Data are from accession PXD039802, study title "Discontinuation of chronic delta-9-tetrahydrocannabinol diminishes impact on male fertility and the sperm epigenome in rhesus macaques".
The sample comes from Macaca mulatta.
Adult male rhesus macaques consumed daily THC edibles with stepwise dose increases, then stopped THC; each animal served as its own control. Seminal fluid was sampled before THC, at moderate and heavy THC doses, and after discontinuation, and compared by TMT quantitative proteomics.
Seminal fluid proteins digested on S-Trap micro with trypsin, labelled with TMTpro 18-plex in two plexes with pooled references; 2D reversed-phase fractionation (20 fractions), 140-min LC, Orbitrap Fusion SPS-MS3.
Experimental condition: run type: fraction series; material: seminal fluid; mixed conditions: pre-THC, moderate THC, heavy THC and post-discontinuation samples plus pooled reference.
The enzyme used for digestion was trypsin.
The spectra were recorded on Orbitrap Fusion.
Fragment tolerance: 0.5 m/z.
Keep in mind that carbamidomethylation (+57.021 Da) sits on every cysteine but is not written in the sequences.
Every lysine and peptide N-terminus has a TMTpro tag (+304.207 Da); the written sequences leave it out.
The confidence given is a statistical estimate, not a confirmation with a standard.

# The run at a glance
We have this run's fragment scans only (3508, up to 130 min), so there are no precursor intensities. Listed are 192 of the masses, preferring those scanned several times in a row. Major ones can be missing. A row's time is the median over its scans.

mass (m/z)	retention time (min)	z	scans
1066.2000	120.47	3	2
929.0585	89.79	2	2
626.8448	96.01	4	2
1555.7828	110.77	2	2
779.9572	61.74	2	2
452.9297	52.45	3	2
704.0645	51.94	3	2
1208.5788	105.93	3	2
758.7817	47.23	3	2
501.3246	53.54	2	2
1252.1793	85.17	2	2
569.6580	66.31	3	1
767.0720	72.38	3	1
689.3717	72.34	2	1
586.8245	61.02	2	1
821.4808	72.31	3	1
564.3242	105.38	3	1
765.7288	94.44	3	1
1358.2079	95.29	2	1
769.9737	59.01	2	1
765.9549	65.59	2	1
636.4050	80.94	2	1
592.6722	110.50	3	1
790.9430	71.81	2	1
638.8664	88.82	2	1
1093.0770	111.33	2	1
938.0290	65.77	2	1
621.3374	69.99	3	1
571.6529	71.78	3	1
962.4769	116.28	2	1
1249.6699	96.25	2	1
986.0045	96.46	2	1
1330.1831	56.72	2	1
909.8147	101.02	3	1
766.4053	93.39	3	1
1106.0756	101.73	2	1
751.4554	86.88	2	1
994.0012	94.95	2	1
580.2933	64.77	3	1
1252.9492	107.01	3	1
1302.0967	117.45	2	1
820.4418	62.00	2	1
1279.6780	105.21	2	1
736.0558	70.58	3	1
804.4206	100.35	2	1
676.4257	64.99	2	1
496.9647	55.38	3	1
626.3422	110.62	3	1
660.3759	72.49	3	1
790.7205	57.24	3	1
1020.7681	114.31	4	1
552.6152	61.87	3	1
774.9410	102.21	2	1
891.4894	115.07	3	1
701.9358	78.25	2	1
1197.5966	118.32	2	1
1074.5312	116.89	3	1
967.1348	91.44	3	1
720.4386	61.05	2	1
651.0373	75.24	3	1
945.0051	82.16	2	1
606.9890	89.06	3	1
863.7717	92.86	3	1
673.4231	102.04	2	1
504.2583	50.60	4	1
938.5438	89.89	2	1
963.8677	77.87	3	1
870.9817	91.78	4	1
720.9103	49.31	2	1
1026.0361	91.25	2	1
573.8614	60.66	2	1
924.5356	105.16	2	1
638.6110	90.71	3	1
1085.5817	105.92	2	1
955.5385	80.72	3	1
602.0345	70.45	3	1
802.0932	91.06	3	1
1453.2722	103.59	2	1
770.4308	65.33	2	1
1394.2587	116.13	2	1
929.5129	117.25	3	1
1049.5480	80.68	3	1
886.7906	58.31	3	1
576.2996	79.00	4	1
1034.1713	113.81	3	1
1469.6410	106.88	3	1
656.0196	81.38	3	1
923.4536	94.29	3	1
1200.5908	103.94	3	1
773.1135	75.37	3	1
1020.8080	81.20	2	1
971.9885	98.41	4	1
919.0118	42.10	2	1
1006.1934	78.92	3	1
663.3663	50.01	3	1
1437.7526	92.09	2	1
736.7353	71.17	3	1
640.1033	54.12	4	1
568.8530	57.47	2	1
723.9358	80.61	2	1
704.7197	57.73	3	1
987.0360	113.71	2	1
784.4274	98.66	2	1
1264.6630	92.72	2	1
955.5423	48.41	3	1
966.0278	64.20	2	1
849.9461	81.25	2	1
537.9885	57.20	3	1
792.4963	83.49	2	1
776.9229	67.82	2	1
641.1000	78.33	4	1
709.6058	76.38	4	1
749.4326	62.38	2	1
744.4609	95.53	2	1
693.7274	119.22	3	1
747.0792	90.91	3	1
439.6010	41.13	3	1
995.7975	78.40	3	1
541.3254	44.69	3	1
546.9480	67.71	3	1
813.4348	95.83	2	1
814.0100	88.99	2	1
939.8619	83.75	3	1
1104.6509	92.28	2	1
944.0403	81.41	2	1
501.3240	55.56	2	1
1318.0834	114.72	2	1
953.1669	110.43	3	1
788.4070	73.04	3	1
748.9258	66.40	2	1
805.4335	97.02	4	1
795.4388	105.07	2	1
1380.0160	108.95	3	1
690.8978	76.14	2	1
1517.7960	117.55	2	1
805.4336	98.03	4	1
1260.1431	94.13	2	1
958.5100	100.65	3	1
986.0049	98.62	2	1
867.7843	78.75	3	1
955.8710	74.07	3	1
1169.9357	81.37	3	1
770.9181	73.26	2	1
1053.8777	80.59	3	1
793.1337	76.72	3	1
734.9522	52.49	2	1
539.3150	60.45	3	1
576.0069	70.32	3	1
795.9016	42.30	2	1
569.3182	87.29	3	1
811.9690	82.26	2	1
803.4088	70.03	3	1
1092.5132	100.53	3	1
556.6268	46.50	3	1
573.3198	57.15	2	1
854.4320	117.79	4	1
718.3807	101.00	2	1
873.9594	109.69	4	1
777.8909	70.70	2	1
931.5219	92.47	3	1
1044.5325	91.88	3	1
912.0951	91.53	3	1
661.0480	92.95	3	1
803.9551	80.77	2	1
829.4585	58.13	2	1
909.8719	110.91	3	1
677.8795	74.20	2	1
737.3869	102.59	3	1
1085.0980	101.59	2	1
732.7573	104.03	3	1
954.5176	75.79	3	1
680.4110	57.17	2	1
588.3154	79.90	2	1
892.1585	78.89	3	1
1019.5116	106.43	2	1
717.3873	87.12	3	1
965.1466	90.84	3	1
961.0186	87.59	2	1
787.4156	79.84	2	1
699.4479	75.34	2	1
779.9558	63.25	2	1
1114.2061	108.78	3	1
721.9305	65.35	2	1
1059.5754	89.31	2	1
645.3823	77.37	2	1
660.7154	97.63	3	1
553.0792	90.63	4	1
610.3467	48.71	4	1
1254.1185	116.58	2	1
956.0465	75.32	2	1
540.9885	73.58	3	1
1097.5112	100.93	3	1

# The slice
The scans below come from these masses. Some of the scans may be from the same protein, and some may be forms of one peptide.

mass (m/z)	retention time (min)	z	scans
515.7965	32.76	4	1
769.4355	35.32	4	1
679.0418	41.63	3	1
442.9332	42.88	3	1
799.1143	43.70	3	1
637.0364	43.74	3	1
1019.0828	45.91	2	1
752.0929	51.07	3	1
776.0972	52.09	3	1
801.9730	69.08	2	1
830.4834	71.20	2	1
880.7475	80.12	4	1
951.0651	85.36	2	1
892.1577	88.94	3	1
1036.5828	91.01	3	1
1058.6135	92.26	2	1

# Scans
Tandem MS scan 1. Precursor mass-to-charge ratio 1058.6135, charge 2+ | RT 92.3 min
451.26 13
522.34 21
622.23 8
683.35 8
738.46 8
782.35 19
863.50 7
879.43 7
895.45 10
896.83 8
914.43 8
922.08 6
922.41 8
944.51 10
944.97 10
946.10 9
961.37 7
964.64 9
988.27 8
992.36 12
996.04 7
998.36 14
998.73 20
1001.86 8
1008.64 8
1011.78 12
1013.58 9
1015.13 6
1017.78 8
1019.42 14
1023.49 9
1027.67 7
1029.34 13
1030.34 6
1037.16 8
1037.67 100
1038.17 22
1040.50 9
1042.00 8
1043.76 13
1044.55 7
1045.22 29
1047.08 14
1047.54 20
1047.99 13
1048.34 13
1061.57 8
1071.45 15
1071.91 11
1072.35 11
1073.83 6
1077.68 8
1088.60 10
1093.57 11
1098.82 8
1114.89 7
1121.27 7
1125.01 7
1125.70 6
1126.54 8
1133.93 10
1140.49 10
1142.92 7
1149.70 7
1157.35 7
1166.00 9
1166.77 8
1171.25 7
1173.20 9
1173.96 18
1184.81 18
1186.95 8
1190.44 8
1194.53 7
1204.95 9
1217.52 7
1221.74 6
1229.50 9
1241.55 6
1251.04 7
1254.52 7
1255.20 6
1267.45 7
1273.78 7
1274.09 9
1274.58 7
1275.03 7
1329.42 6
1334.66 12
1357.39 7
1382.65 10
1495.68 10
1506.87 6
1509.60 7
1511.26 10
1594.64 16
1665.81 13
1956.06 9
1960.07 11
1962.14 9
Leading candidate: TNYVLQTEELVAK (90%)
Source protein: Semenogelin II (A0A5F8AN13)
Assignments: 522.34 = y2, 782.35 = b4, 1594.64 = b11, 451.26 = y1, 1665.81 = b12, 1334.66 = y9, 992.36 = y6, 1093.57 = y7, 895.45 = b5, 1382.65 = b9, 1495.68 = b10, 1023.49 = b6, 683.35 = b3, 863.50 = y5, 1221.74 = y8

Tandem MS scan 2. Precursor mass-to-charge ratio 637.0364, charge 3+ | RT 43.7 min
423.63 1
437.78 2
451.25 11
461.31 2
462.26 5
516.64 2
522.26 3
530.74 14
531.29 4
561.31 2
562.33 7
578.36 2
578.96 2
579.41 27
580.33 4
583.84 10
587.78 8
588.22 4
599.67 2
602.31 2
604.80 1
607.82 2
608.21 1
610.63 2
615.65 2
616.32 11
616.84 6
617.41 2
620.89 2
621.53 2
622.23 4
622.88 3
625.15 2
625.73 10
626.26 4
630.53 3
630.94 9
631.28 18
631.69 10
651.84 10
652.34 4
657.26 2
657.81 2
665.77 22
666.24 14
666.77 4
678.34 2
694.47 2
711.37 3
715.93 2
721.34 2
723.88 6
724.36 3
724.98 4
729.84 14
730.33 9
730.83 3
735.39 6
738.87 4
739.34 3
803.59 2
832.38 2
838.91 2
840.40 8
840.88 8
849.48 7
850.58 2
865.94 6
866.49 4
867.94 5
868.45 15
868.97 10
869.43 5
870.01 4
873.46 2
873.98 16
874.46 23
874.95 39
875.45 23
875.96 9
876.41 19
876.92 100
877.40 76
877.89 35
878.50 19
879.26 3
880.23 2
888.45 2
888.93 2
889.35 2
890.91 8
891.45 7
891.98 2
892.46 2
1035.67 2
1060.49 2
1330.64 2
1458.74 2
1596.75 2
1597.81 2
Leading candidate: RLHYGENGVQK (99%)
Source protein: Semenogelin II (A0A5F8AN13)
Assignments: 579.41 = y2, 874.46 = b4, 665.77 = b9^2, 631.28 = parent-H2O^3, 530.74 = b6^2, 729.84 = b10^2, 616.32 = b8^2, 451.25 = y1, 587.78 = b7^2, 849.48 = y5, 562.33 = y2-NH3, 735.39 = y4, 580.33 = y2 M+1, 711.37 = b3, 561.31 = y2-H2O, 1330.64 = b9, 678.34 = y3, 1060.49 = b6, 437.78 = b4^2, 1458.74 = b10, 850.58 = y5 M+1

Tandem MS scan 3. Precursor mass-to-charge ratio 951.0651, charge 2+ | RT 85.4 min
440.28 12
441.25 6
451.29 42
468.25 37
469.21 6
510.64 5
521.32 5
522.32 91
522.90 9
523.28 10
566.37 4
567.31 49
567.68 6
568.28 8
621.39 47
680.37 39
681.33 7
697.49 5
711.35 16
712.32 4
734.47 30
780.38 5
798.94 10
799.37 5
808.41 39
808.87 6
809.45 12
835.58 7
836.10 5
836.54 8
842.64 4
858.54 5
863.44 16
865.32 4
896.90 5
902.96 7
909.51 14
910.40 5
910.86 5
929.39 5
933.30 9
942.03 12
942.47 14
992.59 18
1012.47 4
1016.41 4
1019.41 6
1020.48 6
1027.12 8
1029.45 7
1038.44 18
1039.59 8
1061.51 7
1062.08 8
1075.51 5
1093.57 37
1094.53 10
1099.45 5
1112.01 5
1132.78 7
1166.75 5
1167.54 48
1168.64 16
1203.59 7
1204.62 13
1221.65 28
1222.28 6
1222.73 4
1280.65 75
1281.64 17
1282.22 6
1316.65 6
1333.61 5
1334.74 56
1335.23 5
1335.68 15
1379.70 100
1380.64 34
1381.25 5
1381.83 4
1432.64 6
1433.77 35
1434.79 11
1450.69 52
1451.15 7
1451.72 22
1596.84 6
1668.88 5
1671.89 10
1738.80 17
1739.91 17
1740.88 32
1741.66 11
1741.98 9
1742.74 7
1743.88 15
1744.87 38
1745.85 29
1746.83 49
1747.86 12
Relative to scan 1, this peptide measures about 215.10 Da lighter. Shared peaks include scan 1's y1, y2, y5, y6, y7, y8 and y9. Moved by the same mass: that scan's b3 to 468.25 (b1 here), b4 to 567.31 (b2 here), b5 to 680.37 (b3 here), b6 to 808.41 (b4 here), b9 to 1167.54 (b7 here).
Leading candidate: YVLQTEELVAK (99%)
Source protein: Semenogelin II (A0A5F8AN13)
Assignments: 1379.70 = b9, 522.32 = y2, 1280.65 = b8, 1334.74 = y9, 1450.69 = b10, 567.31 = b2, 1167.54 = b7, 621.39 = y3, 451.29 = y1, 808.41 = b4, 680.37 = b3, 1093.57 = y7, 468.25 = b1, 1433.77 = y10, 1380.64 = b9 M+1, 734.47 = y4, 1221.65 = y8, 992.59 = y6, 1038.44 = b6, 1281.64 = b8 M+1, 1168.64 = b7 M+1, 863.44 = y5, 909.51 = b5, 1204.62 = y8-NH3, 440.28 = a1, 942.03 = parent-H2O^2, 1434.79 = y10 M+1, 1094.53 = y7 M+1, 1039.59 = b6 M+1, 681.33 = b3 M+1, 1203.59 = y8-H2O, 1020.48 = b6-H2O, 1316.65 = y9-H2O, 469.21 = b1 M+1, 780.38 = a4, 910.40 = b5 M+1, 1075.51 = y7-H2O

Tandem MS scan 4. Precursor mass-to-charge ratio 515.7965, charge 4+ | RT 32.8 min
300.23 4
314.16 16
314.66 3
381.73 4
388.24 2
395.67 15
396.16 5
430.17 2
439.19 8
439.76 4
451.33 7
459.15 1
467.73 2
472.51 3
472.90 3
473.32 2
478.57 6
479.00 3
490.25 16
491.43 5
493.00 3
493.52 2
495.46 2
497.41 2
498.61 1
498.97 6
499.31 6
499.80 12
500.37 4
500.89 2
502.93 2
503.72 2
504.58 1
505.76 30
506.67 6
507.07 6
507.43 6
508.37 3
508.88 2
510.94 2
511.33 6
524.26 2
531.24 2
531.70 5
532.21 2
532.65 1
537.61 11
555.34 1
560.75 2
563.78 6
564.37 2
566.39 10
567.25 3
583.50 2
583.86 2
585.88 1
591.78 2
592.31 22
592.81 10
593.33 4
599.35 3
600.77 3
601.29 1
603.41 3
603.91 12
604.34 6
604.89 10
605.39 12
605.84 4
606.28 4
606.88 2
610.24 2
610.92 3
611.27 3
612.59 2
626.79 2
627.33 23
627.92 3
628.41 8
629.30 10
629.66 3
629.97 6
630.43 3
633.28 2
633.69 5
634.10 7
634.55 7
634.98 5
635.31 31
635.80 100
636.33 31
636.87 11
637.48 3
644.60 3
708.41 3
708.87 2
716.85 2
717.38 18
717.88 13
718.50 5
Leading candidate: GQHYSGQKDK (99%)
Source protein: Semenogelin II (A0A5F8AN13)
Assignments: 635.80 = y6^2, 627.33 = b3, 592.31 = y5^2, 717.38 = y7^2, 314.16 = b3^2, 490.25 = b2, 395.67 = b4^2 or y5^3, 499.80 = y3^2, 537.61 = b9^3, 566.39 = y2, 439.19 = b5^2, 451.33 = y1, 491.43 = b2 M+1, 567.25 = y2 M+1

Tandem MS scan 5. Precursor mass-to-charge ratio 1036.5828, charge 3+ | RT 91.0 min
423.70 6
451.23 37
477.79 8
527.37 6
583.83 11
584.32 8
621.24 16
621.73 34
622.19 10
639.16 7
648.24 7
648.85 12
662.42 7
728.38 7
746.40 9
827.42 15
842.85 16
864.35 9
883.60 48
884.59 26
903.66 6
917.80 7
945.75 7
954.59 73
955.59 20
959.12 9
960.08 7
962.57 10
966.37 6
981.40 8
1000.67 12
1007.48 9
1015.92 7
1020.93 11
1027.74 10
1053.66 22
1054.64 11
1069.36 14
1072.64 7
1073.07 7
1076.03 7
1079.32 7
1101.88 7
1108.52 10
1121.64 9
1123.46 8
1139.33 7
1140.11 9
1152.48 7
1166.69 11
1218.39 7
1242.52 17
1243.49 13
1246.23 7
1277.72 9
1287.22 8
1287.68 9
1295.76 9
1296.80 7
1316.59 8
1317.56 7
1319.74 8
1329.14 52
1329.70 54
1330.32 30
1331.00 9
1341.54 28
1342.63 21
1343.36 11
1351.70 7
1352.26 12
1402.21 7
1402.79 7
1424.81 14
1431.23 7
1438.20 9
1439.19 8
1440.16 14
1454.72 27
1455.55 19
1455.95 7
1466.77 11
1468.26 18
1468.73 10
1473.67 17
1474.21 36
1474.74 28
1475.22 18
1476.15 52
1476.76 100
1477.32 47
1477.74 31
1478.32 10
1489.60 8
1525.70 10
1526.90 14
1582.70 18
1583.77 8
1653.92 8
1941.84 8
Leading candidate: TQGGSQTN[Deamidated]YVLQTEELVAKK (50%) / TQ[Deamidated]GGSQTNYVLQTEELVAKK (30%) / TQGGSQ[Deamidated]TNYVLQTEELVAKK (15%)
Localization is not certain.
Source protein: Semenogelin II (A0A5F8AN13)
Assignments, taking the likeliest candidate: 954.59 = y3, 1329.70 = b19^2, 883.60 = y2, 451.23 = y1, 621.73 = b9^2, 1341.54 = b10, 1454.72 = b11, 884.59 = y2 M+1, 1053.66 = y4, 1342.63 = b10 M+1, 955.59 = y3 M+1, 1455.55 = b11 M+1, 1582.70 = b12, 1242.52 = b9, 842.85 = b13^2, 827.42 = y9^2, 1424.81 = y7, 1243.49 = b9 M+1, 1166.69 = y5, 1054.64 = y4 M+1, 583.83 = y5^2 or y10-H2O^3, 962.57 = b15-H2O^2, 1287.68 = y18^2, 1277.72 = y6-H2O, 1295.76 = y6, 1653.92 = y9, 1583.77 = b12 M+1, 1123.46 = y14^2, 1941.84 = b15, 477.79 = y3^2, 1296.80 = y6 M+1, 648.24 = b4, 1351.70 = y19^2, 1079.32 = b8, 662.42 = b10-H2O^2, 1073.07 = y13^2, 527.37 = y4^2

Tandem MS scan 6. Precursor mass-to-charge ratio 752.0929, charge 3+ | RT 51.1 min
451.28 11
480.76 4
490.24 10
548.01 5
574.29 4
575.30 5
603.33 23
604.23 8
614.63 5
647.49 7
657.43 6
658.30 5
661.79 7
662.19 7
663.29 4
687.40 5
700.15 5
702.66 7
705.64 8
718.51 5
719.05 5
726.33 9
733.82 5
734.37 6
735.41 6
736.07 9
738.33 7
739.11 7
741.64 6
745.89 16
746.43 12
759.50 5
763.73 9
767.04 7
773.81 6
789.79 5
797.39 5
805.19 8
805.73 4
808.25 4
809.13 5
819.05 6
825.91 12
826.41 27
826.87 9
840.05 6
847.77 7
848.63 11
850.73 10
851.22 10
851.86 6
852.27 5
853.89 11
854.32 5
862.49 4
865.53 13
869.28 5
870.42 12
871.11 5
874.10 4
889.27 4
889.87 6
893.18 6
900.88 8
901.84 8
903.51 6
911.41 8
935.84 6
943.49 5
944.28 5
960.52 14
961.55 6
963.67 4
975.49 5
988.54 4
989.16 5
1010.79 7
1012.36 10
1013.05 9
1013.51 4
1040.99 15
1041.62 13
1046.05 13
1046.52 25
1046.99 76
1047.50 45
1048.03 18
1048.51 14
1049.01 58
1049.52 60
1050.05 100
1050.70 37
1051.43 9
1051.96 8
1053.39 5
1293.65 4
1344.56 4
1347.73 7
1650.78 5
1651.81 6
Leading candidate: GQLPSGSSQFPQRQK at M+1 (90%)
Source protein: Semenogelin II (A0A5F8AN13)
Assignments: 603.33 = b3, 745.89 = parent-H2O^3, 960.52 = y5, 825.91 = y12^2, 451.28 = y1, 490.24 = b2, 604.23 = b3 M+1, 661.79 = y8^2, 735.41 = y3, 961.55 = y5 M+1, 1651.81 = y12 M+1, 1650.78 = y12, 575.30 = a3, 733.82 = y10^2, 1293.65 = b10

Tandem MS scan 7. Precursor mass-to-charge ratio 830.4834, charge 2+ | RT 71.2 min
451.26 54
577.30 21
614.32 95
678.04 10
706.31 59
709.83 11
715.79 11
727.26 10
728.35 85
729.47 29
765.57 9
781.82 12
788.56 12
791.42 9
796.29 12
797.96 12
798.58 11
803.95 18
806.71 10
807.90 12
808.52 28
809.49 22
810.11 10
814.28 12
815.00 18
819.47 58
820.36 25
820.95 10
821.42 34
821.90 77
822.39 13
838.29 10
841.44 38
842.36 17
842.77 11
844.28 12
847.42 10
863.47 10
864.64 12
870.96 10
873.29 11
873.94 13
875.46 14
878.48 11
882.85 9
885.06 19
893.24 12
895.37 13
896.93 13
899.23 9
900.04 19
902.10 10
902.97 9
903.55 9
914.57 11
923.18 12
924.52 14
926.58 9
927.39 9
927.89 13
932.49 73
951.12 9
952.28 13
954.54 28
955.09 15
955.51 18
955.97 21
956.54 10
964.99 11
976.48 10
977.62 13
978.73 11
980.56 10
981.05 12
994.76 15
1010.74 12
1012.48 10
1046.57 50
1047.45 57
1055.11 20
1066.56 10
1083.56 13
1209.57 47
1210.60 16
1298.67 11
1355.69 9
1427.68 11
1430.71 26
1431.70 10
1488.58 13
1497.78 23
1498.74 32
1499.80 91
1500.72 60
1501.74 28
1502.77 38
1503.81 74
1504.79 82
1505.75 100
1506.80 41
Leading candidate: GSQELLNYK (99%)
Source protein: Semenogelin II (A0A5F8AN13)
Assignments: 614.32 = y2, 728.35 = y3, 821.90 = parent-H2O^2, 932.49 = b6, 706.31 = b4, 819.47 = b5, 451.26 = y1, 1046.57 = b7, 1209.57 = b8, 841.44 = y4, 729.47 = y3 M+1, 954.54 = y5, 820.36 = b5 M+1, 577.30 = b3, 842.36 = y4 M+1, 1210.60 = b8 M+1, 1083.56 = y6, 1298.67 = y8, 1066.56 = y6-NH3

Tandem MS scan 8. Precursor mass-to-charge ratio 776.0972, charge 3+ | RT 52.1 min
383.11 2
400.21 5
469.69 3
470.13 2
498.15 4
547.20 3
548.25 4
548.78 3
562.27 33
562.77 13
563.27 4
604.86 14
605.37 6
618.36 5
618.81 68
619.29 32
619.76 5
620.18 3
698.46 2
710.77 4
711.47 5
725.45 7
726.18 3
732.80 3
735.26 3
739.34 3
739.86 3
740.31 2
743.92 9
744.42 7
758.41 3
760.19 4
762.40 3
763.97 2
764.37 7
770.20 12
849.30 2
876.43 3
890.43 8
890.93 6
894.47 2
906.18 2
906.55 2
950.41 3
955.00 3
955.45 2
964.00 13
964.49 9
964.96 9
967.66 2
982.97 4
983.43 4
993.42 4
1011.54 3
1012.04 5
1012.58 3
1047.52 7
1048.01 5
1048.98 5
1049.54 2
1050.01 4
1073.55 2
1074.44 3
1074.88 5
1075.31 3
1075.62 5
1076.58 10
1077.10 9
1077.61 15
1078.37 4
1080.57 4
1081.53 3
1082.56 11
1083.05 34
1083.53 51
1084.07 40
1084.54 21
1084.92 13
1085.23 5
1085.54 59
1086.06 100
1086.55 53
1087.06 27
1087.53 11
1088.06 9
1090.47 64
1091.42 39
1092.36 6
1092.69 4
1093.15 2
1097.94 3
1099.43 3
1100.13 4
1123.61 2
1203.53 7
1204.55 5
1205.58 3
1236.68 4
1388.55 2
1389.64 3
Leading candidate: GGSKGQLPSGSSQFPQR (99%)
Source protein: Semenogelin II (A0A5F8AN13)
Assignments: 618.81 = b7^2, 1090.47 = y10, 1091.42 = y10 M+1, 562.27 = b6^2, 964.00 = b14^2, 770.20 = parent-H2O^3, 1076.58 = b16^2, 744.42 = y6-H2O, 1203.53 = y11, 1204.55 = y11 M+1, 400.21 = y3, 993.42 = y9, 1236.68 = b7, 762.40 = y6, 547.20 = y4, 849.30 = y7, 906.55 = y8, 1388.55 = y13, 1123.61 = b6

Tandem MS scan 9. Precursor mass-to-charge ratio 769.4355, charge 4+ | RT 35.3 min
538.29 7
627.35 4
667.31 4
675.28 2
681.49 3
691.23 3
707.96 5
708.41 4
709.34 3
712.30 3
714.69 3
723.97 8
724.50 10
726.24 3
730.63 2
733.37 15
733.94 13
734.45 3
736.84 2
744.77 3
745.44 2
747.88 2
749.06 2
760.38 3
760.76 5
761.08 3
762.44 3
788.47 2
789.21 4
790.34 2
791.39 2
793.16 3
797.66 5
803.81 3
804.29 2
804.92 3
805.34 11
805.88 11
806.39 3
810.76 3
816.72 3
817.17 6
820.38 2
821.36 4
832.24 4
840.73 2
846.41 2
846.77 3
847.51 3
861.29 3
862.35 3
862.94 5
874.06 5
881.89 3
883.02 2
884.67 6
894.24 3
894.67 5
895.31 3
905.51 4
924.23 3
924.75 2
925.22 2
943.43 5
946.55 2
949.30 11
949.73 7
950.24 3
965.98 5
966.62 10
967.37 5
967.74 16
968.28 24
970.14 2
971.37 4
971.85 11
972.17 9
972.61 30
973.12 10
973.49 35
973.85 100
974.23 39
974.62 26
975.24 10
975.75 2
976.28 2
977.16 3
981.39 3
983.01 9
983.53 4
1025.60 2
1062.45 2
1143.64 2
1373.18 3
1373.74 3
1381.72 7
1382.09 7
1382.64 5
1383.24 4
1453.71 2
Leading candidate: GQHYSGQKDKQHTESK (80%)
Source protein: Semenogelin II (A0A5F8AN13), if the peptide is right
Assignments: 733.37 = y7^2 or y11^3, 805.88 = b9^2, 724.50 = b11^3 or y7-H2O^2, 538.29 = y2, 627.35 = b3, 905.51 = y5, 667.31 = y3

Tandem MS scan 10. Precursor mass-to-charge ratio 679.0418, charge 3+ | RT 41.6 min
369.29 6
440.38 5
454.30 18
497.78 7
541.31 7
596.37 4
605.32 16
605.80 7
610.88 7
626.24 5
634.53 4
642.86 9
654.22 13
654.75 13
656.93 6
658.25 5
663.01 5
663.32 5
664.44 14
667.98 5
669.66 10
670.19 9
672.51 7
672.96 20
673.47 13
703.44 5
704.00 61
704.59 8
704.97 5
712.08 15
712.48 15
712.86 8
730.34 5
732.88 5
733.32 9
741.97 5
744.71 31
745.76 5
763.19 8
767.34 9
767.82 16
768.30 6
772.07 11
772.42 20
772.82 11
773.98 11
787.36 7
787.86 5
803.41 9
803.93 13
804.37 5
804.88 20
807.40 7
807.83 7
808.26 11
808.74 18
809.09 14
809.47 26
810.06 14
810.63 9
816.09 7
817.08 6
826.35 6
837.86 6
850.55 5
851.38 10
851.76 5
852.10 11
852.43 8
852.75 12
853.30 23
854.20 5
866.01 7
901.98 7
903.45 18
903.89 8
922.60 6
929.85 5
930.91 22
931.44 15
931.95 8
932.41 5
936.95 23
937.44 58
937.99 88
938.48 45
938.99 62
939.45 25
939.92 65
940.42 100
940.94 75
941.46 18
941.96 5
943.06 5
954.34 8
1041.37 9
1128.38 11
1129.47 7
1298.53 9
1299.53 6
Leading candidate: KGISSQYSNTGER (90%)
Source protein: Semenogelin II (A0A5F8AN13)
Assignments: 930.91 = b12^2, 454.30 = b3^2, 605.32 = b6^2, 1128.38 = y10, 1298.53 = y12, 1041.37 = y9, 954.34 = y8, 1129.47 = y10 M+1, 826.35 = y7, 1299.53 = y12 M+1, 663.32 = y6

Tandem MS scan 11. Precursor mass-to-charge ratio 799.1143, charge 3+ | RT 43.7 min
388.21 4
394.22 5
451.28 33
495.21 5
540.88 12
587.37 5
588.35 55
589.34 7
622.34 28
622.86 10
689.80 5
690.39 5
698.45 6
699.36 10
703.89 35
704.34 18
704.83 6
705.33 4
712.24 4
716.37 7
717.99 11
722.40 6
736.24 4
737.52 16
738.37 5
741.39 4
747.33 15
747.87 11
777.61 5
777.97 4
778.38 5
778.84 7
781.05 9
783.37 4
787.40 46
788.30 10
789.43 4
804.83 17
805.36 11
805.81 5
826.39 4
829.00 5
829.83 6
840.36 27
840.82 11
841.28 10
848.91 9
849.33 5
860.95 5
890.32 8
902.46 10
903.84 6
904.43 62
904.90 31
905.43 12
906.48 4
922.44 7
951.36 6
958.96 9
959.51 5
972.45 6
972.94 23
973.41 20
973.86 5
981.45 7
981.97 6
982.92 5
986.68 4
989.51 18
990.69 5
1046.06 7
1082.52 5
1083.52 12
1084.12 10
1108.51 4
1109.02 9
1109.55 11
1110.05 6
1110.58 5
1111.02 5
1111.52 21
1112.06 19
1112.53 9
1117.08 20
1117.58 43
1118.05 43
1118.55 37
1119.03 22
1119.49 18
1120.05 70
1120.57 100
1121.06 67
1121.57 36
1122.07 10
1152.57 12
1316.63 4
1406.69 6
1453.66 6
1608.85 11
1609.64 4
Leading candidate: KSQQYYSN[Deamidated]AQHK (99%)
Source protein: Semenogelin II (A0A5F8AN13)
Assignments: 904.43 = b10^2, 588.35 = y2, 787.40 = y4, 703.89 = b6^2, 451.28 = y1, 622.34 = b5^2, 840.36 = b9^2, 972.94 = b11^2, 989.51 = y6, 804.83 = b8^2, 737.52 = b1, 747.33 = b7^2, 540.88 = b4^2, 1152.57 = y7, 1608.85 = b8, 902.46 = y5, 788.30 = y4 M+1, 699.36 = y3-NH3, 589.34 = y2 M+1, 716.37 = y3, 722.40 = y9^2, 829.83 = y11^2, 1406.69 = b6, 698.45 = y3-H2O, 738.37 = b1 M+1, 495.21 = y6^2, 394.22 = y4^2, 990.69 = y6 M+1

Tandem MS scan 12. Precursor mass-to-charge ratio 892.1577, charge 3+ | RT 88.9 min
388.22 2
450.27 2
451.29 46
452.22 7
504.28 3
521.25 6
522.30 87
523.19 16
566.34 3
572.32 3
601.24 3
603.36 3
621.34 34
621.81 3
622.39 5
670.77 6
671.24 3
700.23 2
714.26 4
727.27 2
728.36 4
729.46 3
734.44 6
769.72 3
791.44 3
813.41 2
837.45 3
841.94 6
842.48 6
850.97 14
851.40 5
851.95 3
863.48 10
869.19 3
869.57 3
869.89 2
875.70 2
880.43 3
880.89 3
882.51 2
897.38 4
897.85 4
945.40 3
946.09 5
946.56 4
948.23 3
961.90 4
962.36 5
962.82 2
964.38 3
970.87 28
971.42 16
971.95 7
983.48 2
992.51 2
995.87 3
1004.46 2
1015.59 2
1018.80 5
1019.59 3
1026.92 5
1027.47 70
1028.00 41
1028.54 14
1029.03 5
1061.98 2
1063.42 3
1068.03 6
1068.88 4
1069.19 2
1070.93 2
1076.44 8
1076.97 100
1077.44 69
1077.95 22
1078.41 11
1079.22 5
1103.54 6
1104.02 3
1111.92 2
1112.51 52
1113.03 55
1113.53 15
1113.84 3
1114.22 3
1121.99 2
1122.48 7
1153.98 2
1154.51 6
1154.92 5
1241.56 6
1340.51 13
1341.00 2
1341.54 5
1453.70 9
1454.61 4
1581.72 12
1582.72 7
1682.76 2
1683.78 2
Relative to scan 1, the neutral mass is about 558.24 Da heavier. Shared peaks include scan 1's y1, y2, y5 and y6. Shifted by that mass: scan 1's b3 to 1241.56 (b9 here), b4 to 1340.51 (b10 here), b5 to 1453.70 (b11 here), b6 to 1581.72 (b12 here).
Leading candidate: TQGGSQTNYVLQTEELVAK (99%)
Source protein: Semenogelin II (A0A5F8AN13)
Assignments: 1076.97 = b17^2, 522.30 = y2, 1027.47 = b16^2, 1113.03 = b18^2, 451.29 = y1, 621.34 = y3, 523.19 = y2 M+1, 971.42 = b15^2, 1340.51 = b10, 1581.72 = b12, 863.48 = y5, 1453.70 = b11, 452.22 = y1 M+1, 1582.72 = b12 M+1, 734.44 = y4, 1241.56 = b9, 670.77 = b10^2, 1454.61 = b11 M+1, 964.38 = b7, 504.28 = y2-H2O, 603.36 = y3-H2O, 992.51 = y6, 1683.78 = b13 M+1, 1682.76 = b13, 727.27 = b11^2

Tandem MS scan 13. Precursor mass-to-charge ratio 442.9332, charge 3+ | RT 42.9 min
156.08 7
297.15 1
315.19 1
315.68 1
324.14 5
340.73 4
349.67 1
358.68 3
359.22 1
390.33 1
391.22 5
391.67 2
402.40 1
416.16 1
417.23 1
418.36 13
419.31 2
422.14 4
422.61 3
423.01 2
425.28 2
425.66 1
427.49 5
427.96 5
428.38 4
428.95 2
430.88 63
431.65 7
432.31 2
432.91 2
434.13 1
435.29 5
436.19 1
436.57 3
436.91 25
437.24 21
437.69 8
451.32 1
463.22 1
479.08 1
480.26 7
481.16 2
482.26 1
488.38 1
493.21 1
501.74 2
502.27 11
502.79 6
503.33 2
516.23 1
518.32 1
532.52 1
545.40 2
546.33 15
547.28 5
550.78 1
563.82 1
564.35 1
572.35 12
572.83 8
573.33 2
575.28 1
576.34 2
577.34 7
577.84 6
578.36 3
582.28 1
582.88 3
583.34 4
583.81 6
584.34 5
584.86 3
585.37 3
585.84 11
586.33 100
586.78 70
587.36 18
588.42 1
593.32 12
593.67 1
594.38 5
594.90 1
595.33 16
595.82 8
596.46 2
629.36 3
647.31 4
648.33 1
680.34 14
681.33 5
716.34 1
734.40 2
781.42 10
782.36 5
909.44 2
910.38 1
Leading candidate: LQTSLRPAH (99%)
Source protein: Semenogelin II (A0A5F8AN13)
Assignments: 586.33 = b8^2, 436.91 = parent-H2O^3, 546.33 = b2, 680.34 = y6, 418.36 = b1, 593.32 = y5, 502.27 = b6^2, 781.42 = y7, 480.26 = y4, 156.08 = y1, 782.36 = y7 M+1, 681.33 = y6 M+1, 547.28 = b2 M+1, 324.14 = y3, 391.22 = y7^2, 647.31 = b3, 340.73 = y6^2, 629.36 = b3-H2O, 419.31 = b1 M+1, 481.16 = y4 M+1, 648.33 = b3 M+1

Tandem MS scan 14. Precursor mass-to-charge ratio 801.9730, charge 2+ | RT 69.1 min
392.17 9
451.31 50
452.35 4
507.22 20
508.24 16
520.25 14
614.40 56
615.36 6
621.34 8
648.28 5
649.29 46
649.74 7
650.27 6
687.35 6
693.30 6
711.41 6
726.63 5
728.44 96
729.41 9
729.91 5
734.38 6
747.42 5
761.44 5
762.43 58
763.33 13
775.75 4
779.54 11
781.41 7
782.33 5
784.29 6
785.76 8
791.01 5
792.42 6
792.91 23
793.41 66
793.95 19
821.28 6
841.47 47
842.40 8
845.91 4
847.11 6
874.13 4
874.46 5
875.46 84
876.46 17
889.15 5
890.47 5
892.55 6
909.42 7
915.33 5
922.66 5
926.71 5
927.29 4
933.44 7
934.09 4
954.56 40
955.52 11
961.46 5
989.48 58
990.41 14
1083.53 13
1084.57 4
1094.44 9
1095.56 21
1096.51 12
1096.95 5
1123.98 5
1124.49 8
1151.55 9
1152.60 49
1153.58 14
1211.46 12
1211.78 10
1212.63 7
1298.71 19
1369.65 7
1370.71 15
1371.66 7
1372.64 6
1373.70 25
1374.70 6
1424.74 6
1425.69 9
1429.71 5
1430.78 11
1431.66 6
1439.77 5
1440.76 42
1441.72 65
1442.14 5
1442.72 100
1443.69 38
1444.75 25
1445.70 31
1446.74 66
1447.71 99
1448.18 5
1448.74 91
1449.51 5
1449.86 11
Relative to scan 7, this peptide measures about 57.02 Da lighter. The peaks in common include scan 7's y1, y2, y3, y4, y5 and y6. Moved by the same mass: that scan's b3 to 520.25 (b2 here), b4 to 649.29 (b3 here), b5 to 762.43 (b4 here), b6 to 875.46 (b5 here), b7 to 989.48 (b6 here).
Leading candidate: SQELLNYK (99%)
Source protein: Semenogelin II (A0A5F8AN13)
Assignments: 728.44 = y3, 875.46 = b5, 793.41 = parent-H2O^2, 762.43 = b4, 989.48 = b6, 614.40 = y2, 451.31 = y1, 1152.60 = b7, 841.47 = y4, 649.29 = b3, 954.56 = y5, 876.46 = b5 M+1, 520.25 = b2, 1153.58 = b7 M+1, 990.41 = b6 M+1, 1083.53 = y6, 763.33 = b4 M+1, 955.52 = y5 M+1, 1211.78 = y7, 729.41 = y3 M+1, 392.17 = b1, 842.40 = y4 M+1, 621.34 = a3, 1212.63 = y7 M+1, 711.41 = y3-NH3, 615.36 = y2 M+1, 734.38 = a4, 1084.57 = y6 M+1, 452.35 = y1 M+1

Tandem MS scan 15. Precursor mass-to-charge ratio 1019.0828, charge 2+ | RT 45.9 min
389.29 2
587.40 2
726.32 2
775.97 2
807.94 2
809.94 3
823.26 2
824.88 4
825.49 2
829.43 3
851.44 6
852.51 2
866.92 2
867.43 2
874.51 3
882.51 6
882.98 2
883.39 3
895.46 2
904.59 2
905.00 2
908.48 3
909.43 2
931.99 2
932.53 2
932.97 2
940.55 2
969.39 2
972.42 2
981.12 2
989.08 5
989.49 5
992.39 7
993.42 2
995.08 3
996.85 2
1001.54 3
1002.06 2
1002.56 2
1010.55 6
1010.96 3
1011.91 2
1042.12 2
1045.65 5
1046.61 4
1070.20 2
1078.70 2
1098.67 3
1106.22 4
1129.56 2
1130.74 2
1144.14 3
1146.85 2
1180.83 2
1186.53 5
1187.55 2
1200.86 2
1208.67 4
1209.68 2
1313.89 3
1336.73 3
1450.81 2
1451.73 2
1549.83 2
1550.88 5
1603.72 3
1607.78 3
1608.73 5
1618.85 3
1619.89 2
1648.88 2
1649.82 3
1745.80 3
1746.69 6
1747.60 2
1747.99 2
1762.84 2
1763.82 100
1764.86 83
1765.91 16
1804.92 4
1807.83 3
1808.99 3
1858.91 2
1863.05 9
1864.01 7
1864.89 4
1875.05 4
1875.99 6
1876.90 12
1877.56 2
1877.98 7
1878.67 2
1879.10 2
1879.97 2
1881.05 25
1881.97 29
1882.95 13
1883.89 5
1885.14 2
Leading candidate: NKGHYQNVVDVR (99%)
Source protein: Semenogelin II (A0A5F8AN13)
Assignments: 1763.82 = b10, 1764.86 = b10 M+1, 1863.05 = b11, 992.39 = y8, 1864.01 = b11 M+1, 851.44 = b2, 1186.53 = y10, 1045.65 = b4, 1208.67 = b5, 908.48 = b3, 1618.85 = y11, 1336.73 = b6, 829.43 = y7, 809.94 = y11^2, 1745.80 = b10-H2O, 1209.68 = b5 M+1, 1549.83 = b8, 852.51 = b2 M+1, 993.42 = y8 M+1, 587.40 = y5, 1619.89 = y11 M+1, 909.43 = b3 M+1, 1450.81 = b7, 1187.55 = y10 M+1, 1451.73 = b7 M+1, 1648.88 = b9

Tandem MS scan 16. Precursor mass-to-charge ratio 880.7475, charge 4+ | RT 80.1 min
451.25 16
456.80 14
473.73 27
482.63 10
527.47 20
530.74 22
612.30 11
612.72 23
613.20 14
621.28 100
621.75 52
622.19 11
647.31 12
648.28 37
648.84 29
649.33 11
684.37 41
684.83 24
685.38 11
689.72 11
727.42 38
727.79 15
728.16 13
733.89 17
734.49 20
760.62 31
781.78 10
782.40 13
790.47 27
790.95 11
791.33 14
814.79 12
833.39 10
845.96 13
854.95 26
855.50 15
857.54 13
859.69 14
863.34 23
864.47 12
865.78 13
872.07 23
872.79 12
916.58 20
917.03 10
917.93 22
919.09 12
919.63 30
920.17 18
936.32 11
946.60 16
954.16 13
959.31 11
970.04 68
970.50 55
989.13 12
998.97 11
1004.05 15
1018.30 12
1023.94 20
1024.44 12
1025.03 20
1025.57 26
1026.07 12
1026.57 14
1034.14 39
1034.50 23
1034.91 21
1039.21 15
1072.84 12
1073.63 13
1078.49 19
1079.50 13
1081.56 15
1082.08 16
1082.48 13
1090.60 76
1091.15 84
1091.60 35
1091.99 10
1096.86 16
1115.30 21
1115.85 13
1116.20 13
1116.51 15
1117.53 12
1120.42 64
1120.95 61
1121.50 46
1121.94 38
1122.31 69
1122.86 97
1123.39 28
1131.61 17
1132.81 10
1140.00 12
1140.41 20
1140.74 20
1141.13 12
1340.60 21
Leading candidate: TQGGSQTNYVLQTEELVAKKQ[Deamidated]QR (50%) / TQGGSQTNYVLQTEELVAKKQQ[Deamidated]R (45%)
Localization is not certain.
Source protein: Semenogelin II (A0A5F8AN13)
Assignments, taking the likeliest candidate: 1090.60 = y13^2, 970.04 = y11^2, 1034.14 = y12^2, 727.42 = b11^2, 648.28 = b4, 760.62 = y14^3, 863.34 = b6, 1340.60 = b10, 1140.41 = y14^2, 1078.49 = b8, 1079.50 = b8 M+1

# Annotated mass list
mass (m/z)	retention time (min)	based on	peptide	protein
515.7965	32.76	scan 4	GQHYSGQKDK	Semenogelin II (A0A5F8AN13)
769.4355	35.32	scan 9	GQHYSGQKDKQHTESK (uncertain)	Semenogelin II (A0A5F8AN13), if the peptide is right
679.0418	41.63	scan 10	KGISSQYSNTGER	Semenogelin II (A0A5F8AN13)
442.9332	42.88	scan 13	LQTSLRPAH	Semenogelin II (A0A5F8AN13)
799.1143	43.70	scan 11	KSQQYYSN[Deamidated]AQHK	Semenogelin II (A0A5F8AN13)
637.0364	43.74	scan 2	RLHYGENGVQK	Semenogelin II (A0A5F8AN13)
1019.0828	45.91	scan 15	NKGHYQNVVDVR	Semenogelin II (A0A5F8AN13)
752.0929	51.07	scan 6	GQLPSGSSQFPQRQK at M+1	Semenogelin II (A0A5F8AN13)
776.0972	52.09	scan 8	GGSKGQLPSGSSQFPQR	Semenogelin II (A0A5F8AN13)
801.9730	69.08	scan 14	SQELLNYK	Semenogelin II (A0A5F8AN13)
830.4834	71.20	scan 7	GSQELLNYK	Semenogelin II (A0A5F8AN13)
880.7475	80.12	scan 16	TQGGSQTNYVLQTEELVAKKQ[Deamidated]QR (site uncertain)	Semenogelin II (A0A5F8AN13)
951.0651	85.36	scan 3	YVLQTEELVAK	Semenogelin II (A0A5F8AN13)
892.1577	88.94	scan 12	TQGGSQTNYVLQTEELVAK	Semenogelin II (A0A5F8AN13)
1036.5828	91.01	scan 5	TQGGSQTN[Deamidated]YVLQTEELVAKK (site uncertain)	Semenogelin II (A0A5F8AN13)
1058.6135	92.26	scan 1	TNYVLQTEELVAK	Semenogelin II (A0A5F8AN13)

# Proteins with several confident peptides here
- Scans 1, 2, 3, 4, 5, 6, 7, 8, 10, 11, 12, 13, 14, 15 and 16: 15 peptides of Semenogelin II (A0A5F8AN13). These scans cover residues 20-48, 75-86, 96-104, 147-159, 180-202, 210-221, 228-236 and 291-301 of its 756 residues. Scan 9 may belong here too.